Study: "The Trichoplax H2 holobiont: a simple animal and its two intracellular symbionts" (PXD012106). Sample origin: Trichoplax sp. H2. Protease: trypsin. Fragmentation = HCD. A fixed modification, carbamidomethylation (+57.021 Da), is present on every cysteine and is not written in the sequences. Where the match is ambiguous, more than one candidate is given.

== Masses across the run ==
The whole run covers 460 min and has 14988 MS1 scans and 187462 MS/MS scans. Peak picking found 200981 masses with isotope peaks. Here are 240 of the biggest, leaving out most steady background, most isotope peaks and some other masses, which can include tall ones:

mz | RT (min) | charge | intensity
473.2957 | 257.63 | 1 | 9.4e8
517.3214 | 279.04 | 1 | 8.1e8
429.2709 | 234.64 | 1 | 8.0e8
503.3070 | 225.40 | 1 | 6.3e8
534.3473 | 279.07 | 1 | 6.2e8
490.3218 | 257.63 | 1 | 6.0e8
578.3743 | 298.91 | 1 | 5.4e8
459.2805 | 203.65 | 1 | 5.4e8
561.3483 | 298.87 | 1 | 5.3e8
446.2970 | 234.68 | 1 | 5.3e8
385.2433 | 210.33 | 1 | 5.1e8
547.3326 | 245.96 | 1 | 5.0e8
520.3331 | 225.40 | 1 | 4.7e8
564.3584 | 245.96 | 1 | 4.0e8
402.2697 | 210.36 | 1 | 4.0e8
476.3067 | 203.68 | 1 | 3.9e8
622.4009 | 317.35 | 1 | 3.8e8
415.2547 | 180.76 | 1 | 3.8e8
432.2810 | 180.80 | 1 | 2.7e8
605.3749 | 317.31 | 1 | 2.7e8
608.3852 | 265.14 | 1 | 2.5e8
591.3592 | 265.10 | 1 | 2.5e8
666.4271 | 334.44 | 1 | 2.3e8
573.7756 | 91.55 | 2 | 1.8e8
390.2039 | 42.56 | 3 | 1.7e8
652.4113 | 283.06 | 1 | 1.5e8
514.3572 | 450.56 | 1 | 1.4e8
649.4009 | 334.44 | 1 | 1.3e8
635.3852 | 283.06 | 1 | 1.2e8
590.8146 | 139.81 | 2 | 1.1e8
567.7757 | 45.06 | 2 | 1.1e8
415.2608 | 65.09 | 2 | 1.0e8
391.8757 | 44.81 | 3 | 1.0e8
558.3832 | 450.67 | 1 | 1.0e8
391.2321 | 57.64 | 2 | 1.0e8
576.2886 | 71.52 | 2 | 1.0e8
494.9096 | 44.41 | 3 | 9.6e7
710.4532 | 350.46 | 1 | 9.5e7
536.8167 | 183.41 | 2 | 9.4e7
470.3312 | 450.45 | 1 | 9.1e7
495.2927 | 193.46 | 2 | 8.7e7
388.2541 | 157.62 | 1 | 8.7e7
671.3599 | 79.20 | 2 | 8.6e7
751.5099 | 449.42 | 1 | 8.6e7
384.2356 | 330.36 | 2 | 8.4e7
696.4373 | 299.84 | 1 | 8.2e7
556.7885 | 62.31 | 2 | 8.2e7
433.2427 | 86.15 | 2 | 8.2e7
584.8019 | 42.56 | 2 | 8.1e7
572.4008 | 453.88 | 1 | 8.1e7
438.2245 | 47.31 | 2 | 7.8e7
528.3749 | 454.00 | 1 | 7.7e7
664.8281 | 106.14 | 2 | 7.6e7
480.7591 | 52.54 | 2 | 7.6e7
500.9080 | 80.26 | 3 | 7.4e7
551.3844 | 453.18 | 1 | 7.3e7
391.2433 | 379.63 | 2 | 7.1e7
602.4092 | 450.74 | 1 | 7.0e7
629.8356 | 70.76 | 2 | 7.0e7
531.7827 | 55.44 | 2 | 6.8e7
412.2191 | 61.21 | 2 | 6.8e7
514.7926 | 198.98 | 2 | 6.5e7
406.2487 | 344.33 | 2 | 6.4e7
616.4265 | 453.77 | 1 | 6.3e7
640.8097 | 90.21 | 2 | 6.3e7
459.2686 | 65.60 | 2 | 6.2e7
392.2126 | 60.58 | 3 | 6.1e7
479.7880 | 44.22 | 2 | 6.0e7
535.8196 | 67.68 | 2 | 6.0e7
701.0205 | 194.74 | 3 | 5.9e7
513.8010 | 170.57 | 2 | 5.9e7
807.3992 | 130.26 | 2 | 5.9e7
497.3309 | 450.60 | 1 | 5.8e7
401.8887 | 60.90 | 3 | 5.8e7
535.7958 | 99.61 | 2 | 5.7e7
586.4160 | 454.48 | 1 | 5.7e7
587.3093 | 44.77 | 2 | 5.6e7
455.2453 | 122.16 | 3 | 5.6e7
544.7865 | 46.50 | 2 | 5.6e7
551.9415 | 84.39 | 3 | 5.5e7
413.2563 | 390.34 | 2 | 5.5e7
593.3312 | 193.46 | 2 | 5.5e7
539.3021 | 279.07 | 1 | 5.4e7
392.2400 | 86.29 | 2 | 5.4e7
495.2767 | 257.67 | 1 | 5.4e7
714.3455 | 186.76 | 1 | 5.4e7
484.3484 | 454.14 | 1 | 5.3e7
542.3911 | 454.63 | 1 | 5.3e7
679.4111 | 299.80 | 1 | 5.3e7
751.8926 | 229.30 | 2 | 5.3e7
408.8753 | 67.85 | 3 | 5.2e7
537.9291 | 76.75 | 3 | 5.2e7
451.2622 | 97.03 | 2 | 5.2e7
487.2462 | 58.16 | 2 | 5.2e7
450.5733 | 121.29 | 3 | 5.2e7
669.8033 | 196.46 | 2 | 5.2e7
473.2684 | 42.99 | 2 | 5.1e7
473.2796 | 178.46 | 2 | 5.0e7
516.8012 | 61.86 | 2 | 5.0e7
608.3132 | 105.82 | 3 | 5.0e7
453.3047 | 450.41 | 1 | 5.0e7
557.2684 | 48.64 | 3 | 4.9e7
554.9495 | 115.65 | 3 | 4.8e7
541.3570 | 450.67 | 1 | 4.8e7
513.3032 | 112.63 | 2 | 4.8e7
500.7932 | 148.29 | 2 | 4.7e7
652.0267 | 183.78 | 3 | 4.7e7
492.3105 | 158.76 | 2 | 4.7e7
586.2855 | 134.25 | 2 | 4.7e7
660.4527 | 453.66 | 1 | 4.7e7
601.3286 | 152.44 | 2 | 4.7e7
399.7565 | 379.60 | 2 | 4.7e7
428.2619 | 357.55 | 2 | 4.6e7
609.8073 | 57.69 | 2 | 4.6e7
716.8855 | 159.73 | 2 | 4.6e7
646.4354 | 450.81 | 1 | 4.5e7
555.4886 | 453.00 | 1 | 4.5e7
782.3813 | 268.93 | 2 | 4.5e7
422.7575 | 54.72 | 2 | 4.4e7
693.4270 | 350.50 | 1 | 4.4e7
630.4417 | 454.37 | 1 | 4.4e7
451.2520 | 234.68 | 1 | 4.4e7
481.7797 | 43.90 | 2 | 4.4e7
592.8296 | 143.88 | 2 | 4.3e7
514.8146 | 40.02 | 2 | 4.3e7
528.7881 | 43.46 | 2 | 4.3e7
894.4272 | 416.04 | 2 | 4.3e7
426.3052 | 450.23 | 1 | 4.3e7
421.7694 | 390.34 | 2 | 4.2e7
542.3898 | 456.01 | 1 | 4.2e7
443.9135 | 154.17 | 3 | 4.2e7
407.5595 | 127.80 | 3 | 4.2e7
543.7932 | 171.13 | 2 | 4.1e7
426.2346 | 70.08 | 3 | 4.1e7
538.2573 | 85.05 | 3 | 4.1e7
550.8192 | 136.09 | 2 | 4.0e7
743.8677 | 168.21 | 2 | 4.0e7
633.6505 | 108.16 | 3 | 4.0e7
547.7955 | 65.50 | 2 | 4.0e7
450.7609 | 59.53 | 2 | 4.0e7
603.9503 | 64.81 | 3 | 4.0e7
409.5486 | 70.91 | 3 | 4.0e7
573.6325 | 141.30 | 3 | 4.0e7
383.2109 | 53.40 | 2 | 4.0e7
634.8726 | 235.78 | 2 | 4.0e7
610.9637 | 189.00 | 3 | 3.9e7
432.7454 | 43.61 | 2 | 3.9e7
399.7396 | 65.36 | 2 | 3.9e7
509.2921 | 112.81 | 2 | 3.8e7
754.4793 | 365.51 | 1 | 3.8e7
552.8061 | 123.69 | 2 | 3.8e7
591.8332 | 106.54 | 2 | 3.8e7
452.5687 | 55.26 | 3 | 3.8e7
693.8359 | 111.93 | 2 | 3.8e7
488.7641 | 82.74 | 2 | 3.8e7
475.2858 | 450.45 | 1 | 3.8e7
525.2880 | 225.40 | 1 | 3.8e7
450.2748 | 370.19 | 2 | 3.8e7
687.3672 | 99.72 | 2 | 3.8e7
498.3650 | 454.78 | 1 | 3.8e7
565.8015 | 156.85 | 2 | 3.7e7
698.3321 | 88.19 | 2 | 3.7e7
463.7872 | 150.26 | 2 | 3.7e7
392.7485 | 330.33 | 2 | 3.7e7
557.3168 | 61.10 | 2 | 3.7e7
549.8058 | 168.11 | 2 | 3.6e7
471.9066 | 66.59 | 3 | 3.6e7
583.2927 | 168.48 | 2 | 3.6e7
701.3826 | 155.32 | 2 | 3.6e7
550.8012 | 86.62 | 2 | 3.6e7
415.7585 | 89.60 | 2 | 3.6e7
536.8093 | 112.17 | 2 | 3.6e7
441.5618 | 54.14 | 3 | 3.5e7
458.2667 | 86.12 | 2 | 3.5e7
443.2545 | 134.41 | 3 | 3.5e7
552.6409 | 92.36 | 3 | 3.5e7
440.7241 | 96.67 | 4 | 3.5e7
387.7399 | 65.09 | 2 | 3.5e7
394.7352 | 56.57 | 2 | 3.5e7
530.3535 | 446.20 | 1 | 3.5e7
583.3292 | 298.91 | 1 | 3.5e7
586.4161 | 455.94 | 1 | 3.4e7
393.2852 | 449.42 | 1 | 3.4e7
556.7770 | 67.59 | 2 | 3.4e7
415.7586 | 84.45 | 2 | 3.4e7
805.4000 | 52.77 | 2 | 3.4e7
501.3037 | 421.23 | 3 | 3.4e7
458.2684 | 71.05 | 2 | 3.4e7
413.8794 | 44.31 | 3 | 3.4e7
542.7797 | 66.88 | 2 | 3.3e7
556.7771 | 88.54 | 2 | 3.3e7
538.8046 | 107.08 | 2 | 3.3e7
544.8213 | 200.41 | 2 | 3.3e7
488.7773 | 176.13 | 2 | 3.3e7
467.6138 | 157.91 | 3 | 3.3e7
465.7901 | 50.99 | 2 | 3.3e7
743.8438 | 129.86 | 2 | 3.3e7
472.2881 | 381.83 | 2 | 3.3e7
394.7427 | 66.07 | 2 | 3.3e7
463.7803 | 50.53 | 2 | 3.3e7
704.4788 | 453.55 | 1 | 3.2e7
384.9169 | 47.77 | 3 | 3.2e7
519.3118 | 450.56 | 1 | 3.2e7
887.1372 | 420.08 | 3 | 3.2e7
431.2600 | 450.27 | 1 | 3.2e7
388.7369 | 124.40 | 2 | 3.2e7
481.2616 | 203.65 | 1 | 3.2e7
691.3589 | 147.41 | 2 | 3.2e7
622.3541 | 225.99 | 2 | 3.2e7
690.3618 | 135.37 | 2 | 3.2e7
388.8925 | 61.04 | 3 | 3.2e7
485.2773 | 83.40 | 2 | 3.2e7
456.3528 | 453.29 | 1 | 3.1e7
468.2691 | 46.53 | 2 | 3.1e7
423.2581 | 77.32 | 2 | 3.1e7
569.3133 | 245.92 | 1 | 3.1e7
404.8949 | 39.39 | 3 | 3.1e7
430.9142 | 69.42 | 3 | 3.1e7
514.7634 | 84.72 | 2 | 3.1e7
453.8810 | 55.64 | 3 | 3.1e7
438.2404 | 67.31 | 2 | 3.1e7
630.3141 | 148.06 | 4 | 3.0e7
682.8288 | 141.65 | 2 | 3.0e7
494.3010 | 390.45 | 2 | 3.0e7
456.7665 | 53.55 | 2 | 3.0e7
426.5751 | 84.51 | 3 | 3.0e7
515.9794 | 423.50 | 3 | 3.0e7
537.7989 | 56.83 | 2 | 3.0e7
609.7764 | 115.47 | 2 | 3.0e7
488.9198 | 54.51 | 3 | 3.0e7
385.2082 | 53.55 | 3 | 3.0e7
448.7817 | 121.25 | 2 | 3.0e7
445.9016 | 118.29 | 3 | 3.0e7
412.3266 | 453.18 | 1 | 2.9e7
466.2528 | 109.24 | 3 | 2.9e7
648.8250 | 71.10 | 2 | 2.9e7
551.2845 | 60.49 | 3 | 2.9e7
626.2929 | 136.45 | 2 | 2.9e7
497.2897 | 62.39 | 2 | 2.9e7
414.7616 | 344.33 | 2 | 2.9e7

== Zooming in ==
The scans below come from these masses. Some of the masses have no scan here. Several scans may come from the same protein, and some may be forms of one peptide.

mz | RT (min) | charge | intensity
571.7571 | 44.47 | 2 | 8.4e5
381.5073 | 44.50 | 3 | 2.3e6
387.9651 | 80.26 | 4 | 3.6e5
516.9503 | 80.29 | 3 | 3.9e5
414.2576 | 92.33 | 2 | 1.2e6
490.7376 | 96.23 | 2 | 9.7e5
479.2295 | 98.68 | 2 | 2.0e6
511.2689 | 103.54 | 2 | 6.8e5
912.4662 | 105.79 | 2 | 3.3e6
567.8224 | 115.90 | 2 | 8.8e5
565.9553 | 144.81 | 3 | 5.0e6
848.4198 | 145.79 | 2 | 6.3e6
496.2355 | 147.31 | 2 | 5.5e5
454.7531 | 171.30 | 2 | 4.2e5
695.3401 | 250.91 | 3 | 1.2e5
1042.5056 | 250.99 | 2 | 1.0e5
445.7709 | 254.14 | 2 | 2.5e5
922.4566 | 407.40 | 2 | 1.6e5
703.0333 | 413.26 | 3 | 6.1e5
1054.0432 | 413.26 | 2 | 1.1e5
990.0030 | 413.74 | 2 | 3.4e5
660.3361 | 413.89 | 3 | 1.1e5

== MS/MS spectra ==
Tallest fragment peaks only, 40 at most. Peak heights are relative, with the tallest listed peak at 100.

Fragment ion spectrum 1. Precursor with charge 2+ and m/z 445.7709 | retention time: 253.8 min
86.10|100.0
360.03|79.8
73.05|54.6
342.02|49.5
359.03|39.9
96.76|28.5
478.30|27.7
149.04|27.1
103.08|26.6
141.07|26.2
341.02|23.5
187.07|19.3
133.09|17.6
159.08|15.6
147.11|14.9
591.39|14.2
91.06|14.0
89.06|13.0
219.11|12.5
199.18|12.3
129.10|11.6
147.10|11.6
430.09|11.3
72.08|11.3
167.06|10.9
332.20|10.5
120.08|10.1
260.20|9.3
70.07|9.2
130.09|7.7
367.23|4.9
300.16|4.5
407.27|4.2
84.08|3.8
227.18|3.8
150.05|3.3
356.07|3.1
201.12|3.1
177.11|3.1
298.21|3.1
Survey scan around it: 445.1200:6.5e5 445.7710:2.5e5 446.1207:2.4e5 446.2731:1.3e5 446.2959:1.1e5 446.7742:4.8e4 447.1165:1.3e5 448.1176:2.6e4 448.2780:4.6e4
Matches:
1. ADLIAFLK	0.99
Peak assignments:
imm. K-NH3: 84.08
imm. L/I: 86.10
imm. F: 120.08
y1-H2O: 129.10
y1-NH3: 130.09
y1: 147.11
a2: 159.08
b2: 187.07
y2: 260.20
int(LIA): 298.21
b3: 300.16
int(IAF): 332.20
y3: 407.27
y4: 478.30
y5: 591.39

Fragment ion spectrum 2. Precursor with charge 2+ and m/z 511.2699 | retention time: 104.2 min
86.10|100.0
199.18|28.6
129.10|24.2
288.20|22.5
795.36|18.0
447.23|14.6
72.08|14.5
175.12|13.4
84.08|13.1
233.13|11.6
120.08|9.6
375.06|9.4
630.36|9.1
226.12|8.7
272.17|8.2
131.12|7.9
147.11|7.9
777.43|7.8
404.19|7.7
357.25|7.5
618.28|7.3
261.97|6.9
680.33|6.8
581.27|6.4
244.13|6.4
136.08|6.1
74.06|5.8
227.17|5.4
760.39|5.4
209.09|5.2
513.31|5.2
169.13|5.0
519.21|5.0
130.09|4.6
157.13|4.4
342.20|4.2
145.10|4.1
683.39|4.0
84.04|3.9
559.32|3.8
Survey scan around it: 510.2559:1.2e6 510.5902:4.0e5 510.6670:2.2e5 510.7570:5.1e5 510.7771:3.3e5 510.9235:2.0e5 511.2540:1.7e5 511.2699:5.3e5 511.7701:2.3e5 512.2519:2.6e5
Matches:
1. IIDVYENR	0.98
Peak assignments:
imm. V: 72.08
imm. E-H2O: 84.04
imm. L/I: 86.10
imm. Y: 136.08
y1: 175.12
a2: 199.18
b2: 227.17
b3: 342.20
y4: 581.27
y5: 680.33
y6: 795.36

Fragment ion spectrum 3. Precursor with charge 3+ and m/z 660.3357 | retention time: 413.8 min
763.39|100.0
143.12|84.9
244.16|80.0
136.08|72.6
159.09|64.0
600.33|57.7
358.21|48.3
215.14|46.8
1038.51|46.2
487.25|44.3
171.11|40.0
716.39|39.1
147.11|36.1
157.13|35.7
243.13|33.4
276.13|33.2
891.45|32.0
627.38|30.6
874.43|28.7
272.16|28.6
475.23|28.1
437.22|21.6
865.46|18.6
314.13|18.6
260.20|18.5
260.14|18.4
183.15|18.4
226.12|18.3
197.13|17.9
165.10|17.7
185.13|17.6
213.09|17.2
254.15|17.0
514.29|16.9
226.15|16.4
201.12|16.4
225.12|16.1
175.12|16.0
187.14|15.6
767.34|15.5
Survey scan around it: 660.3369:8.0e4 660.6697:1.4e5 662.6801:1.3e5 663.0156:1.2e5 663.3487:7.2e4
Matches:
1. GITWGPDTLFQYLENPK	0.99
Peak assignments:
imm. Y: 136.08
a2: 143.12
y1: 147.11
imm. W: 159.09
b2: 171.11
int(IT-CO): 187.14
int(IT-H2O): 197.13
int(PD): 213.09
int(IT): 215.14
int(LE-H2O): 225.12
y2-H2O: 226.15
int(LE): 243.13
y2: 244.16
b3-H2O: 254.15
b3: 272.16
int(FQ): 276.13
int(PDT): 314.13
y3: 358.21
y7-H2O²⁺: 437.22
y4: 487.25
y5: 600.33
y6: 763.39
y7-NH3: 874.43
y7: 891.45
y8: 1038.51

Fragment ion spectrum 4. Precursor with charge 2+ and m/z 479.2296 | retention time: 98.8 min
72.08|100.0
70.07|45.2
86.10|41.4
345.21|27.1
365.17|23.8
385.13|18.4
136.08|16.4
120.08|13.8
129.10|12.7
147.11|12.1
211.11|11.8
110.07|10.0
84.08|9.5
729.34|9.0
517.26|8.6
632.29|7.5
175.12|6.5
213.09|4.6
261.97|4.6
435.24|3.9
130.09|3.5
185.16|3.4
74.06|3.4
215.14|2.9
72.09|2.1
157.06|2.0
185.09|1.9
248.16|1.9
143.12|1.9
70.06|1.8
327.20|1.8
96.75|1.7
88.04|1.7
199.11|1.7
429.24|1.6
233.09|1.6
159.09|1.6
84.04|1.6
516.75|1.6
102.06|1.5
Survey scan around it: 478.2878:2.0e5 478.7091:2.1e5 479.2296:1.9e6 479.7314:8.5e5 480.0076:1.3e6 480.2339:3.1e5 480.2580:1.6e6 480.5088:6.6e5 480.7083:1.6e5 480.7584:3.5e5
Matches:
1. [Acetyl]-SVPDGDPTK	0.99
Peak assignments:
imm. P: 70.07
imm. V: 72.08
imm. T: 74.06
imm. K-NH3: 84.08
imm. D: 88.04
a1: 102.06
y1-H2O: 129.10
y1-NH3: 130.09
y1: 147.11
int(PD-CO): 185.09
int(PT): 199.11
b2-H2O: 211.11
int(PD): 213.09
y2: 248.16
y3-H2O: 327.20
y3: 345.21
y7²⁺: 365.17
int(PDGD): 385.13
y5: 517.26
y6: 632.29
y7: 729.34

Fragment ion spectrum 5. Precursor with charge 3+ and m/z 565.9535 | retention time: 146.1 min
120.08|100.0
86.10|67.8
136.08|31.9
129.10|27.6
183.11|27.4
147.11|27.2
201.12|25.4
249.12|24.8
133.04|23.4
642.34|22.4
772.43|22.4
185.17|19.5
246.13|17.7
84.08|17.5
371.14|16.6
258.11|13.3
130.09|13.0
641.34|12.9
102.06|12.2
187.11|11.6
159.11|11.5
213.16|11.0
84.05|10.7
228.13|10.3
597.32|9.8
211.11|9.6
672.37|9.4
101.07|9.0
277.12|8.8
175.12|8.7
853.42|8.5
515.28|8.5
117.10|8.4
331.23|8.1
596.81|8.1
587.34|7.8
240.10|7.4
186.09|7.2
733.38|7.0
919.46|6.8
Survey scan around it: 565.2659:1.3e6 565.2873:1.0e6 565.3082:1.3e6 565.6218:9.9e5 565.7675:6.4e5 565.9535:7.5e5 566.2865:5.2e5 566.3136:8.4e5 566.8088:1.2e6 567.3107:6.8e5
Matches:
1. TGQAPGFTYTPSNINK	0.60
Peak assignments:
imm. Q-NH3: 84.05
imm. K-NH3: 84.08
imm. L/I: 86.10
imm. Q: 101.07
imm. F: 120.08
y1-H2O: 129.10
y1-NH3: 130.09
imm. Y: 136.08
y1: 147.11
y6: 672.37
y8-NH3: 919.46

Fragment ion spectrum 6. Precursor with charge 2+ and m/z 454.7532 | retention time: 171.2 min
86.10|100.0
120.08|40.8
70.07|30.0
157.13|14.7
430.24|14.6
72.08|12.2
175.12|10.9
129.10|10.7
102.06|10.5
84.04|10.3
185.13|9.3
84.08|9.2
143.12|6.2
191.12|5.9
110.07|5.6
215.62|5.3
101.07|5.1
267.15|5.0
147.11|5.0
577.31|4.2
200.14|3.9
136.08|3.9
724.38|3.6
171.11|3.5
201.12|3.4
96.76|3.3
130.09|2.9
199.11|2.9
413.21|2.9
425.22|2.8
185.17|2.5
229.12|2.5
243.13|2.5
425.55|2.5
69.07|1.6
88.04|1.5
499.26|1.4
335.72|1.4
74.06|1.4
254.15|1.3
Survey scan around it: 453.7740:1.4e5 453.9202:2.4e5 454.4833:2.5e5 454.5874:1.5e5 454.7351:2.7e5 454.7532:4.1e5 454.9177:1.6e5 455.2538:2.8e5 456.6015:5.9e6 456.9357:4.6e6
Matches:
1. IAFFPASR	0.95
Peak assignments:
imm. P: 70.07
imm. L/I: 86.10
imm. F: 120.08
a2: 157.13
y1: 175.12
b2: 185.13
y4²⁺: 215.62
y4-NH3: 413.21
y4: 430.24
y5: 577.31
y6: 724.38

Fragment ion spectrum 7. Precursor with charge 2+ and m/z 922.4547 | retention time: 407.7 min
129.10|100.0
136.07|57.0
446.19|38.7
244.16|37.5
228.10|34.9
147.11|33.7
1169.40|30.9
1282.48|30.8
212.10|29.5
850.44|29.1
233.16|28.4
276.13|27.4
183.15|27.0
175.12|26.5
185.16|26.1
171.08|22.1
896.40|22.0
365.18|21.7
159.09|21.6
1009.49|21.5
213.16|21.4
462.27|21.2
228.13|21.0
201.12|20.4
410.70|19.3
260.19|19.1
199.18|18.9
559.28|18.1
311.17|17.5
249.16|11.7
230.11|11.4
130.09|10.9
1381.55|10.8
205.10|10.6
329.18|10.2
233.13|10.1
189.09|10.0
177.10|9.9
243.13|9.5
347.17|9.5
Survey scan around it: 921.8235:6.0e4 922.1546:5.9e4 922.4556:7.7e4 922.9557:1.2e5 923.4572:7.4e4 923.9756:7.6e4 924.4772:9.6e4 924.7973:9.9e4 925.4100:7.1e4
Matches:
1. DSKDIYLLVVMECMK	0.90
Peak assignments:
y1-H2O: 129.10
y1-NH3: 130.09
imm. Y: 136.07
y1: 147.11
b4: 446.19
b5: 559.28
y7: 896.40
y8: 1009.49

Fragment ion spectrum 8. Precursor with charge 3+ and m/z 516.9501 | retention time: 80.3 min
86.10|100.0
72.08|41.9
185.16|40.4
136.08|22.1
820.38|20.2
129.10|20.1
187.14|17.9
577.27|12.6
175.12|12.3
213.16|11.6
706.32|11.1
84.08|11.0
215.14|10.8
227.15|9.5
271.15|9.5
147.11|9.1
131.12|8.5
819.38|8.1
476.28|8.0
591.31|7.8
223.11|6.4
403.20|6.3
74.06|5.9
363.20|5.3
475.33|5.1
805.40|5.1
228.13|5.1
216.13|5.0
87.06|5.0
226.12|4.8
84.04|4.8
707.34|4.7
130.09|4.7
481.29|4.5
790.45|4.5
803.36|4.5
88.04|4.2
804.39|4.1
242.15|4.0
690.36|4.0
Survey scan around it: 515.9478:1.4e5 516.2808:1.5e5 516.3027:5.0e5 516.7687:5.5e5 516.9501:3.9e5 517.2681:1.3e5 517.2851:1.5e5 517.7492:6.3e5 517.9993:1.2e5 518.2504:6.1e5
Matches:
1. RNPITDDYVISKK	0.90
Peak assignments:
imm. V: 72.08
y1²⁺: 74.06
imm. K-NH3: 84.08
imm. L/I: 86.10
imm. N: 87.06
imm. D: 88.04
y1-H2O: 129.10
y1-NH3: 130.09
imm. Y: 136.08
y1: 147.11
int(VI-CO): 185.16
int(IT-CO): 187.14
int(VI): 213.16
int(IT): 215.14
int(SK): 216.13
b2: 271.15
y4: 475.33
b4: 481.29

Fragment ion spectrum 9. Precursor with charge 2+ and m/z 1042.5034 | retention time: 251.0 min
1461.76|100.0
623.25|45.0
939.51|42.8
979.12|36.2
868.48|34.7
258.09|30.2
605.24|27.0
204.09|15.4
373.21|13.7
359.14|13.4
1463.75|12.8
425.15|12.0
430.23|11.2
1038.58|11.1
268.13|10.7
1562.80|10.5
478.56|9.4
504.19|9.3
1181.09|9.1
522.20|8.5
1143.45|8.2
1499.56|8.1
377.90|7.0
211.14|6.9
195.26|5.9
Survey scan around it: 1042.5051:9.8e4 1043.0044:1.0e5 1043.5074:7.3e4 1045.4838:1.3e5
Matches:
1. TPCYTPYYVAPEVLGPEK	0.90
Peak assignments:
int(PC): 258.09
b3: 359.14
y3: 373.21
int(CYT): 425.15
y4: 430.23
b4-H2O: 504.19
b4: 522.20
b5-H2O: 605.24
b5: 623.25
y8: 868.48
y9: 939.51
y10: 1038.58
y13: 1461.76
y14: 1562.80

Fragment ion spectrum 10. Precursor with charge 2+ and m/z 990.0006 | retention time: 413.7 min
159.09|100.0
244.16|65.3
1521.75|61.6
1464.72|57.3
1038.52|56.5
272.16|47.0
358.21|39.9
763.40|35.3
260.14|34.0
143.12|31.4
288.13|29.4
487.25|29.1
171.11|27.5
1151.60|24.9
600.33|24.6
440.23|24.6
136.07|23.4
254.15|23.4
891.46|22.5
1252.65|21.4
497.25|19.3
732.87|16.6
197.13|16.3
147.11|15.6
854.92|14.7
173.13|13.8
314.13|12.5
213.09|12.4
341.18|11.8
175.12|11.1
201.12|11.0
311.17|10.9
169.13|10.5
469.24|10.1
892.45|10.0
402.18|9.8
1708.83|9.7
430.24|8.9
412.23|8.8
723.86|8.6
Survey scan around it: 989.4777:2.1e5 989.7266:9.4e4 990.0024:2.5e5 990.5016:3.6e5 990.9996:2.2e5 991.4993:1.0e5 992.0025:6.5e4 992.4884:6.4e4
The same neutral mass as scan 3, in a different charge state and at about the same time. Shared peaks include that scan's y1, y2, y3, y4, y5, y6, y7 and y8.
Matches:
1. GITWGPDTLFQYLENPK	0.99
Peak assignments:
imm. Y: 136.07
a2: 143.12
y1: 147.11
imm. W: 159.09
b2: 171.11
int(PD): 213.09
y2: 244.16
b3-H2O: 254.15
int(TW-CO): 260.14
b3: 272.16
int(TW): 288.13
int(PDT): 314.13
y3-NH3: 341.18
y3: 358.21
b4-H2O: 440.23
y4: 487.25
b5-H2O: 497.25
y5: 600.33
y12-H2O²⁺: 723.86
y12²⁺: 732.87
y6: 763.40
y7: 891.46
y8: 1038.52
y9: 1151.60
y10: 1252.65
y12: 1464.72
y13: 1521.75

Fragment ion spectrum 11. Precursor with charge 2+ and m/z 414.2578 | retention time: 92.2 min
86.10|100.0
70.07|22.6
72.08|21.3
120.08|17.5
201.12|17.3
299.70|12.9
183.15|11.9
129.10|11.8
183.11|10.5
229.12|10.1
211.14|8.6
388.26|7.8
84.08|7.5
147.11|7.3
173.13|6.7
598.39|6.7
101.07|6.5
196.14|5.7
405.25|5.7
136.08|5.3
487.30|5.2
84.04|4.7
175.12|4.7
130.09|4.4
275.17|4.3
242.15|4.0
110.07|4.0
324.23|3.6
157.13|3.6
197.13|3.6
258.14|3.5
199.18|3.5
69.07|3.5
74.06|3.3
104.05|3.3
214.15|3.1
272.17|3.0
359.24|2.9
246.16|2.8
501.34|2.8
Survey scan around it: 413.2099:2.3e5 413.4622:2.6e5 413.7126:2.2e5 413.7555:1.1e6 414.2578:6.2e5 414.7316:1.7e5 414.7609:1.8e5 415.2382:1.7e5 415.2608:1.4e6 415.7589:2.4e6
Matches:
1. IDPIIQK picked at isotope +1	0.90
2. QLVQLAR	0.10
Different peptides fit this precursor.
Peak assignments, taking the likeliest candidate:
imm. P: 70.07
imm. Q-NH3: 84.04
imm. K-NH3: 84.08
imm. L/I: 86.10
imm. Q: 101.07
y1-H2O: 129.10
y1-NH3: 130.09
y1: 147.11
int(PI-CO): 183.15
a2: 201.12
int(PI): 211.14
int(IQ-CO): 214.15
b2: 229.12
int(IQ): 242.15
y2-NH3: 258.14
y2: 275.17
y5²⁺: 299.70
int(PII): 324.23
y3: 388.26
y4: 501.34
y5: 598.39

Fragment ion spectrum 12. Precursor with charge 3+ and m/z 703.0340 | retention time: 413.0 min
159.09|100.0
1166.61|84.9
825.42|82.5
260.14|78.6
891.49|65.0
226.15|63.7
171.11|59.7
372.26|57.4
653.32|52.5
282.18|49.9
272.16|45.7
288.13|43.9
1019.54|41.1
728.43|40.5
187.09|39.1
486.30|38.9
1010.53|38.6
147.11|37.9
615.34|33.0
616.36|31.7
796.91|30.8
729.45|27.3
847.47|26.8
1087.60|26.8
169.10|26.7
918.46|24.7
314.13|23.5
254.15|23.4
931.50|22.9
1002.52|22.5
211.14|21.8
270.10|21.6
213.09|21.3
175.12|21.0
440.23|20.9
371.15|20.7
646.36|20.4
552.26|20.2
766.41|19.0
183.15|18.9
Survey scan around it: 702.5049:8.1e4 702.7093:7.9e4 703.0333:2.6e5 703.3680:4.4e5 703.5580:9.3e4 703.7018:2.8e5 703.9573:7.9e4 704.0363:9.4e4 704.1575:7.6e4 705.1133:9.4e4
Relative to scan 10, this peptide measures about 128.09 Da heavier. Shared peaks include that scan's b2, b3 and y1. Moved by the same mass: that scan's y2 to 372.26 (y3 here), y3 to 486.30 (y4 here), y4 to 615.34 (y5 here), y5 to 728.43 (y6 here), y6 to 891.49 (y7 here).
Matches:
1. GITWGPDTLFQYLENPKK	0.99
Peak assignments:
y1: 147.11
imm. W: 159.09
b2: 171.11
int(PD): 213.09
int(PK): 226.15
b3-H2O: 254.15
int(TW-CO): 260.14
b3: 272.16
int(TW): 288.13
int(PDT): 314.13
int(GPDT): 371.15
y3: 372.26
b4-H2O: 440.23
y4: 486.30
y5: 615.34
y6: 728.43
y13²⁺: 796.91
y14²⁺: 825.42
y7: 891.49
y15²⁺: 918.46
y8-NH3: 1002.52
y8: 1019.54
y9: 1166.61

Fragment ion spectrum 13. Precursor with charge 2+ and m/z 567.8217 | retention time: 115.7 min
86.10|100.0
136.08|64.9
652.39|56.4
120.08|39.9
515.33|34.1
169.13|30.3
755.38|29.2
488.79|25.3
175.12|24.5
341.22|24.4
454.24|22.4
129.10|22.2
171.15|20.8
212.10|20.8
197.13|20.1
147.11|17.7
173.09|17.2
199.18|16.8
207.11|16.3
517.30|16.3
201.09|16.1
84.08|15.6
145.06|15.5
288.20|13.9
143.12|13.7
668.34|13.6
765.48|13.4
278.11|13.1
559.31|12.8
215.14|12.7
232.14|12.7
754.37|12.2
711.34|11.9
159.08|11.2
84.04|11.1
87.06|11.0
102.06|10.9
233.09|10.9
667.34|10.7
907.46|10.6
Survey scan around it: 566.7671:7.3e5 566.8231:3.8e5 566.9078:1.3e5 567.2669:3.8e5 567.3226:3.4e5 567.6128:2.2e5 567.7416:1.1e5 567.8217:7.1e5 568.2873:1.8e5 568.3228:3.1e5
Matches:
1. TGPNLHGLIGR	0.99
Peak assignments:
imm. L/I: 86.10
imm. N: 87.06
b2: 159.08
y1: 175.12
y2: 232.14
int(GLIG): 341.22
y9²⁺: 488.79
y5: 515.33
y10²⁺: 517.30
precursor-NH3²⁺: 559.31
y6: 652.39
y7: 765.48

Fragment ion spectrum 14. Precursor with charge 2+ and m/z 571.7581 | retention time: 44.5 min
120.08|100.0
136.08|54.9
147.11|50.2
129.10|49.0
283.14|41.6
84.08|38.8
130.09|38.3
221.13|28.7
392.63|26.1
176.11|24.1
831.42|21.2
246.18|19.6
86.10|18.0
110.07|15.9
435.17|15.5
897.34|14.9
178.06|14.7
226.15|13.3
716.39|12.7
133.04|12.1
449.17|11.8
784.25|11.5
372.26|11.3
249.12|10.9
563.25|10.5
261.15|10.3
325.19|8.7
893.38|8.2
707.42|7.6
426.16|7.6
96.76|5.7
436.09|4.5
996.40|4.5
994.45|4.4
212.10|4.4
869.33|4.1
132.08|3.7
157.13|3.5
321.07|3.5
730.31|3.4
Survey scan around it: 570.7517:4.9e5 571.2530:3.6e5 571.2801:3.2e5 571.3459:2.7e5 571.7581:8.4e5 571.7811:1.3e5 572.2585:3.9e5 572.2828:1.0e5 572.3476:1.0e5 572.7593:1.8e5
Matches:
1. CCDHPNIVK	0.99
Peak assignments:
imm. K-NH3: 84.08
imm. L/I: 86.10
imm. H: 110.07
y1-H2O: 129.10
y1-NH3: 130.09
a1: 133.04
y1: 147.11
y2: 246.18
b2: 321.07
int(PNI): 325.19
b6²⁺: 392.63
b3: 436.09
b7²⁺: 449.17
precursor-NH3²⁺: 563.25
y6: 707.42
b6: 784.25
a7: 869.33
b7: 897.34
b8: 996.40
Probably mixed in: FYDSGEAPKK, charge 2, m/z 571.28; its peaks: y3 372.26, b3 426.16, y7 716.39, y8 831.42

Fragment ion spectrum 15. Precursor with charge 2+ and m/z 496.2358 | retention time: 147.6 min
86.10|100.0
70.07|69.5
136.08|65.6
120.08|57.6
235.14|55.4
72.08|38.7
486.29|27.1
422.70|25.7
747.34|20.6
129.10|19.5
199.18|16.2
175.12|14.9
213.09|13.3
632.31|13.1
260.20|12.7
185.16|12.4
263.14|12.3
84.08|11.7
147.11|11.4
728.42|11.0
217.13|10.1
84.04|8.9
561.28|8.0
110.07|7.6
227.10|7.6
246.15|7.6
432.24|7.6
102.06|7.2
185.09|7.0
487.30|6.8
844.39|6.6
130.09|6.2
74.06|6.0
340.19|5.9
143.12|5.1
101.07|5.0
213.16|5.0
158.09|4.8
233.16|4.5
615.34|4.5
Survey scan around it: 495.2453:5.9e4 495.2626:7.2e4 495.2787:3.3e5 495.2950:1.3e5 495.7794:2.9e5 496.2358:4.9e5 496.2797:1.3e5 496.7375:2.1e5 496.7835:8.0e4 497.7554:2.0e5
Matches:
1. FPDAEWAR	0.99
Peak assignments:
imm. P: 70.07
imm. E-H2O: 84.04
imm. E: 102.06
imm. F: 120.08
y1-NH3: 158.09
y1: 175.12
a2: 217.13
y2: 246.15
y7²⁺: 422.70
y3: 432.24
y4: 561.28
y5: 632.31
y6: 747.34
y7: 844.39

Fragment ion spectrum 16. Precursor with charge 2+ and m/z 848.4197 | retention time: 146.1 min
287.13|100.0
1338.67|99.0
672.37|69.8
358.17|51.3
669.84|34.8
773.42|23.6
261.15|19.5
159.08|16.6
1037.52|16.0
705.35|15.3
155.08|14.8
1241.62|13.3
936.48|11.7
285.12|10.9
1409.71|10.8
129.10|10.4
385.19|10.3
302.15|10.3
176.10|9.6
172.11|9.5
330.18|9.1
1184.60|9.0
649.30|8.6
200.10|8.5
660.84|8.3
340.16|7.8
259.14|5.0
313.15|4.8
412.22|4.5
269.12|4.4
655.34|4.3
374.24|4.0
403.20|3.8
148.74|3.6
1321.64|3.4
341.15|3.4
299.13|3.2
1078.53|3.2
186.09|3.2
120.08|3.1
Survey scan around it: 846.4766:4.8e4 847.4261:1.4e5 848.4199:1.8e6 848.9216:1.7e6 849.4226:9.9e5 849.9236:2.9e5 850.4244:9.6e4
Matches:
1. TGQAPGFTYTPSNINK	0.99
Peak assignments:
imm. F: 120.08
y1-H2O: 129.10
int(PG): 155.08
b2: 159.08
int(QA-CO): 172.11
int(GQ): 186.09
int(QA): 200.10
a3: 259.14
y2: 261.15
b3-H2O: 269.12
b3: 287.13
int(PSN): 299.13
int(PGF): 302.15
a4: 330.18
b4-H2O: 340.16
b4-NH3: 341.15
b4: 358.17
y3: 374.24
int(PGFT): 403.20
int(PSNI): 412.22
y6-NH3: 655.34
y12-H2O²⁺: 660.84
y12²⁺: 669.84
y6: 672.37
y13²⁺: 705.35
y7: 773.42
y8: 936.48
y9: 1037.52
y10: 1184.60
y11: 1241.62
y12-NH3: 1321.64
y12: 1338.67
y13: 1409.71

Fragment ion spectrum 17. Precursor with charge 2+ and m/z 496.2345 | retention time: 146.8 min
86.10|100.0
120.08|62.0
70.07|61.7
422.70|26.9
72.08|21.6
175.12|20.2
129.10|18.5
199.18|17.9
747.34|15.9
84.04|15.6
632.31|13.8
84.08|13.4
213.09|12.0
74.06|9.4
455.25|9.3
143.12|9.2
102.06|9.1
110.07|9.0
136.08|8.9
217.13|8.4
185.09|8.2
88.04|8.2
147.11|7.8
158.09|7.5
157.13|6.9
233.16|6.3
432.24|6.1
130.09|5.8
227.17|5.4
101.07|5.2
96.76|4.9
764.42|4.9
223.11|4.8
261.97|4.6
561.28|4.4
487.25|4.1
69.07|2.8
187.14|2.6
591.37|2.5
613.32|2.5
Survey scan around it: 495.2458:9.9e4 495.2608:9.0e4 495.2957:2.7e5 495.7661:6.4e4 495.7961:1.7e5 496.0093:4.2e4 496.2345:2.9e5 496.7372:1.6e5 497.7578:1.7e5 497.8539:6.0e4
Same precursor as scan 15. Recurring here: scan 15's y1, y3, y4, y5, y6 and y7²⁺.
Matches:
1. FPDAEWAR	0.99
Peak assignments:
imm. P: 70.07
imm. E-H2O: 84.04
imm. D: 88.04
imm. E: 102.06
imm. F: 120.08
y1-NH3: 158.09
y1: 175.12
a2: 217.13
y7²⁺: 422.70
y3: 432.24
y4: 561.28
y5: 632.31
y6: 747.34

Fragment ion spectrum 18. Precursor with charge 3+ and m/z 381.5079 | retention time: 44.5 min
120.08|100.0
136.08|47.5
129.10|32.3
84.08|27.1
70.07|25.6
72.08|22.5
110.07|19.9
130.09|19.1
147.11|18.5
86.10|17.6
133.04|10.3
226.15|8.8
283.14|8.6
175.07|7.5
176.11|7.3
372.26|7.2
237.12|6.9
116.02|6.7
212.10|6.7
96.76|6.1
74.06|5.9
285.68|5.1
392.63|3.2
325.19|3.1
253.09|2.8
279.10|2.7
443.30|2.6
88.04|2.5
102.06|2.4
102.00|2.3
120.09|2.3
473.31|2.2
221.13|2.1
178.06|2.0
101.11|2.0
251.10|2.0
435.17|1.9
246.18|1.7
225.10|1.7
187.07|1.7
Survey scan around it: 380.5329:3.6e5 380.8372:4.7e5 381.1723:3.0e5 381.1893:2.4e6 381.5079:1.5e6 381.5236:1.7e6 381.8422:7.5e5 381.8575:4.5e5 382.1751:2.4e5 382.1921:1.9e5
Same neutral mass as scan 14, at another charge and at about the same time. Shared peaks include that scan's b6²⁺, y1 and y2.
Matches:
1. CCDHPNIVK	0.98
Peak assignments:
imm. P: 70.07
imm. V: 72.08
y1²⁺: 74.06
imm. K-NH3: 84.08
imm. L/I: 86.10
imm. D: 88.04
imm. K: 101.11
imm. H: 110.07
y1-H2O: 129.10
y1-NH3: 130.09
a1: 133.04
y1: 147.11
y2: 246.18
y5²⁺: 285.68
int(PNI): 325.19
b6²⁺: 392.63
y4: 473.31

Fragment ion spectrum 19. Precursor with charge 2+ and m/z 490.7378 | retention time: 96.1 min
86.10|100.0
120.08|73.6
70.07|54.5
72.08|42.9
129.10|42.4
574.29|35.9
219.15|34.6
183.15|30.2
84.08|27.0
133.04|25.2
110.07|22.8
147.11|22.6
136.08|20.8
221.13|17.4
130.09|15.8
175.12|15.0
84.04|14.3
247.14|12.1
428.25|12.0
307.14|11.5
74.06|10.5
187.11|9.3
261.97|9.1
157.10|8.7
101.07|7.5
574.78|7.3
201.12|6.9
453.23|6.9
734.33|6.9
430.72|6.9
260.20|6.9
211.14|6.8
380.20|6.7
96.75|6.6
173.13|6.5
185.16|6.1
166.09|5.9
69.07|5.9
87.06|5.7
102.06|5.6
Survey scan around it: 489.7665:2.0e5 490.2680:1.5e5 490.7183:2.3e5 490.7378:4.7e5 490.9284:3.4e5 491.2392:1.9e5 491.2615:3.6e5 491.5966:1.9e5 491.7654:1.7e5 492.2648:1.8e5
Matches:
1. VFCPGICK	0.99
Peak assignments:
imm. P: 70.07
imm. V: 72.08
imm. K-NH3: 84.08
imm. L/I: 86.10
imm. F: 120.08
y1-H2O: 129.10
y1-NH3: 130.09
imm. C(cam): 133.04
y1: 147.11
a2: 219.15
b2: 247.14
y2: 307.14
y5: 574.29
y6: 734.33

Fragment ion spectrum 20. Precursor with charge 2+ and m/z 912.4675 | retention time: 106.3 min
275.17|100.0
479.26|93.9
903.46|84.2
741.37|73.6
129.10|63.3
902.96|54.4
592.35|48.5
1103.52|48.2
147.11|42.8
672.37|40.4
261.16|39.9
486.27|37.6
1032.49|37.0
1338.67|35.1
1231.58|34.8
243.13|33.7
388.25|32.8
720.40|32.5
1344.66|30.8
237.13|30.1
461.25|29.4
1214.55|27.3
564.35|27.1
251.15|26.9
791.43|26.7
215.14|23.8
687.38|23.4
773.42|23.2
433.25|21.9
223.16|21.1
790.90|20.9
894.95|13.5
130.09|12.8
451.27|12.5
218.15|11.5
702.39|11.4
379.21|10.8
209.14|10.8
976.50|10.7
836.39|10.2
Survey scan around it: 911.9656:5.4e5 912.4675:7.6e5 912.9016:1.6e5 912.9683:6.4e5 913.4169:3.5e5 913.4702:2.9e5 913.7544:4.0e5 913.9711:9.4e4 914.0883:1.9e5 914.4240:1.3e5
Relative to scan 16, the neutral mass is about 128.10 Da heavier. Recurring here: that scan's y2, y6, y7 and y12. Shifted by that mass: that scan's b4 to 486.27 (b5 here).
Matches:
1. KTGQAPGFTYTPSNINK	0.90
Peak assignments:
y1-H2O: 129.10
y1-NH3: 130.09
y1: 147.11
y2: 261.16
b5: 486.27
y6: 672.37
y7: 773.42
precursor-H2O²⁺: 903.46
y12: 1338.67
Probably mixed in: EIVHLQAGQCGNQIGAK, charge 2, m/z 911.97; its peaks: y2 218.15, b2 243.13, y3 275.17, y4 388.25, b4 479.26, b5 592.35, y7 687.38, b6 720.40, y10 1032.49, y12 1231.58, y13 1344.66

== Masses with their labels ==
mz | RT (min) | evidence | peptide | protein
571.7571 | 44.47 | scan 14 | CCDHPNIVK | non-specific serine/threonine protein kinase (B3RWN3)
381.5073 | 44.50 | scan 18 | CCDHPNIVK | non-specific serine/threonine protein kinase (B3RWN3)
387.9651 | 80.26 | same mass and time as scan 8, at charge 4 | RNPITDDYVISKK | non-specific serine/threonine protein kinase (B3RWN3)
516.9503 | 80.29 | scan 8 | RNPITDDYVISKK | non-specific serine/threonine protein kinase (B3RWN3)
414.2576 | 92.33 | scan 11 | IDPIIQK picked at isotope +1 | -
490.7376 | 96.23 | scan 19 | VFCPGICK | Aminotransferase class I/classII large domain-containing protein (B3RP83)
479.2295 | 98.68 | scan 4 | [Acetyl]-SVPDGDPTK | Cytochrome c domain-containing protein (B3RNR9)
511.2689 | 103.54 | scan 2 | IIDVYENR | non-specific serine/threonine protein kinase (B3RWN3)
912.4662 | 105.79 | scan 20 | KTGQAPGFTYTPSNINK | Cytochrome c domain-containing protein (B3RNR9)
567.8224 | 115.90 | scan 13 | TGPNLHGLIGR | Cytochrome c domain-containing protein (B3RNR9)
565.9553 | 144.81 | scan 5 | TGQAPGFTYTPSNINK (uncertain) | Cytochrome c domain-containing protein (B3RNR9), if the peptide is right
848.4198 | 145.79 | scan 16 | TGQAPGFTYTPSNINK | Cytochrome c domain-containing protein (B3RNR9)
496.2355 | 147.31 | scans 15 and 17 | FPDAEWAR | non-specific serine/threonine protein kinase (B3RWN3)
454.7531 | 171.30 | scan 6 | IAFFPASR | Aminotransferase class I/classII large domain-containing protein (B3RP83)
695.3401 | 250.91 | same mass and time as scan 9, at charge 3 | TPCYTPYYVAPEVLGPEK | non-specific serine/threonine protein kinase (B3RWN3)
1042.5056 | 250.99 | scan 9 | TPCYTPYYVAPEVLGPEK | non-specific serine/threonine protein kinase (B3RWN3)
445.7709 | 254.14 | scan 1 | ADLIAFLK | Cytochrome c domain-containing protein (B3RNR9)
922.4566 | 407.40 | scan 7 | DSKDIYLLVVMECMK | non-specific serine/threonine protein kinase (B3RWN3)
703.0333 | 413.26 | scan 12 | GITWGPDTLFQYLENPKK | Cytochrome c domain-containing protein (B3RNR9)
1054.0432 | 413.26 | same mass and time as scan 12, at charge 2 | GITWGPDTLFQYLENPKK | Cytochrome c domain-containing protein (B3RNR9)
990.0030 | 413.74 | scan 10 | GITWGPDTLFQYLENPK | Cytochrome c domain-containing protein (B3RNR9)
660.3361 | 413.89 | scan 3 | GITWGPDTLFQYLENPK | Cytochrome c domain-containing protein (B3RNR9)

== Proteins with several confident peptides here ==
- Scans 1, 3, 4, 10, 12, 13, 16 and 20: 7 peptides of Cytochrome c domain-containing protein (TRIADDRAFT_37186, B3RNR9, Trichoplax adhaerens). These scans cover residues 2-10, 33-78 and 97-104 of its 108 residues. Scan 5 may belong here too.
- Scans 2, 7, 8, 9, 14, 15, 17 and 18: 6 peptides of non-specific serine/threonine protein kinase (TRIADDRAFT_56817, B3RWN3, Trichoplax adhaerens). These scans cover residues 14-26, 69-100, 179-196 and 243-250 of its 353 residues.
- Scans 6 and 19: 2 peptides of Aminotransferase class I/classII large domain-containing protein (TRIADDRAFT_53438, B3RP83, Trichoplax adhaerens). These scans cover residues 274-281 and 293-300 of its 340 residues.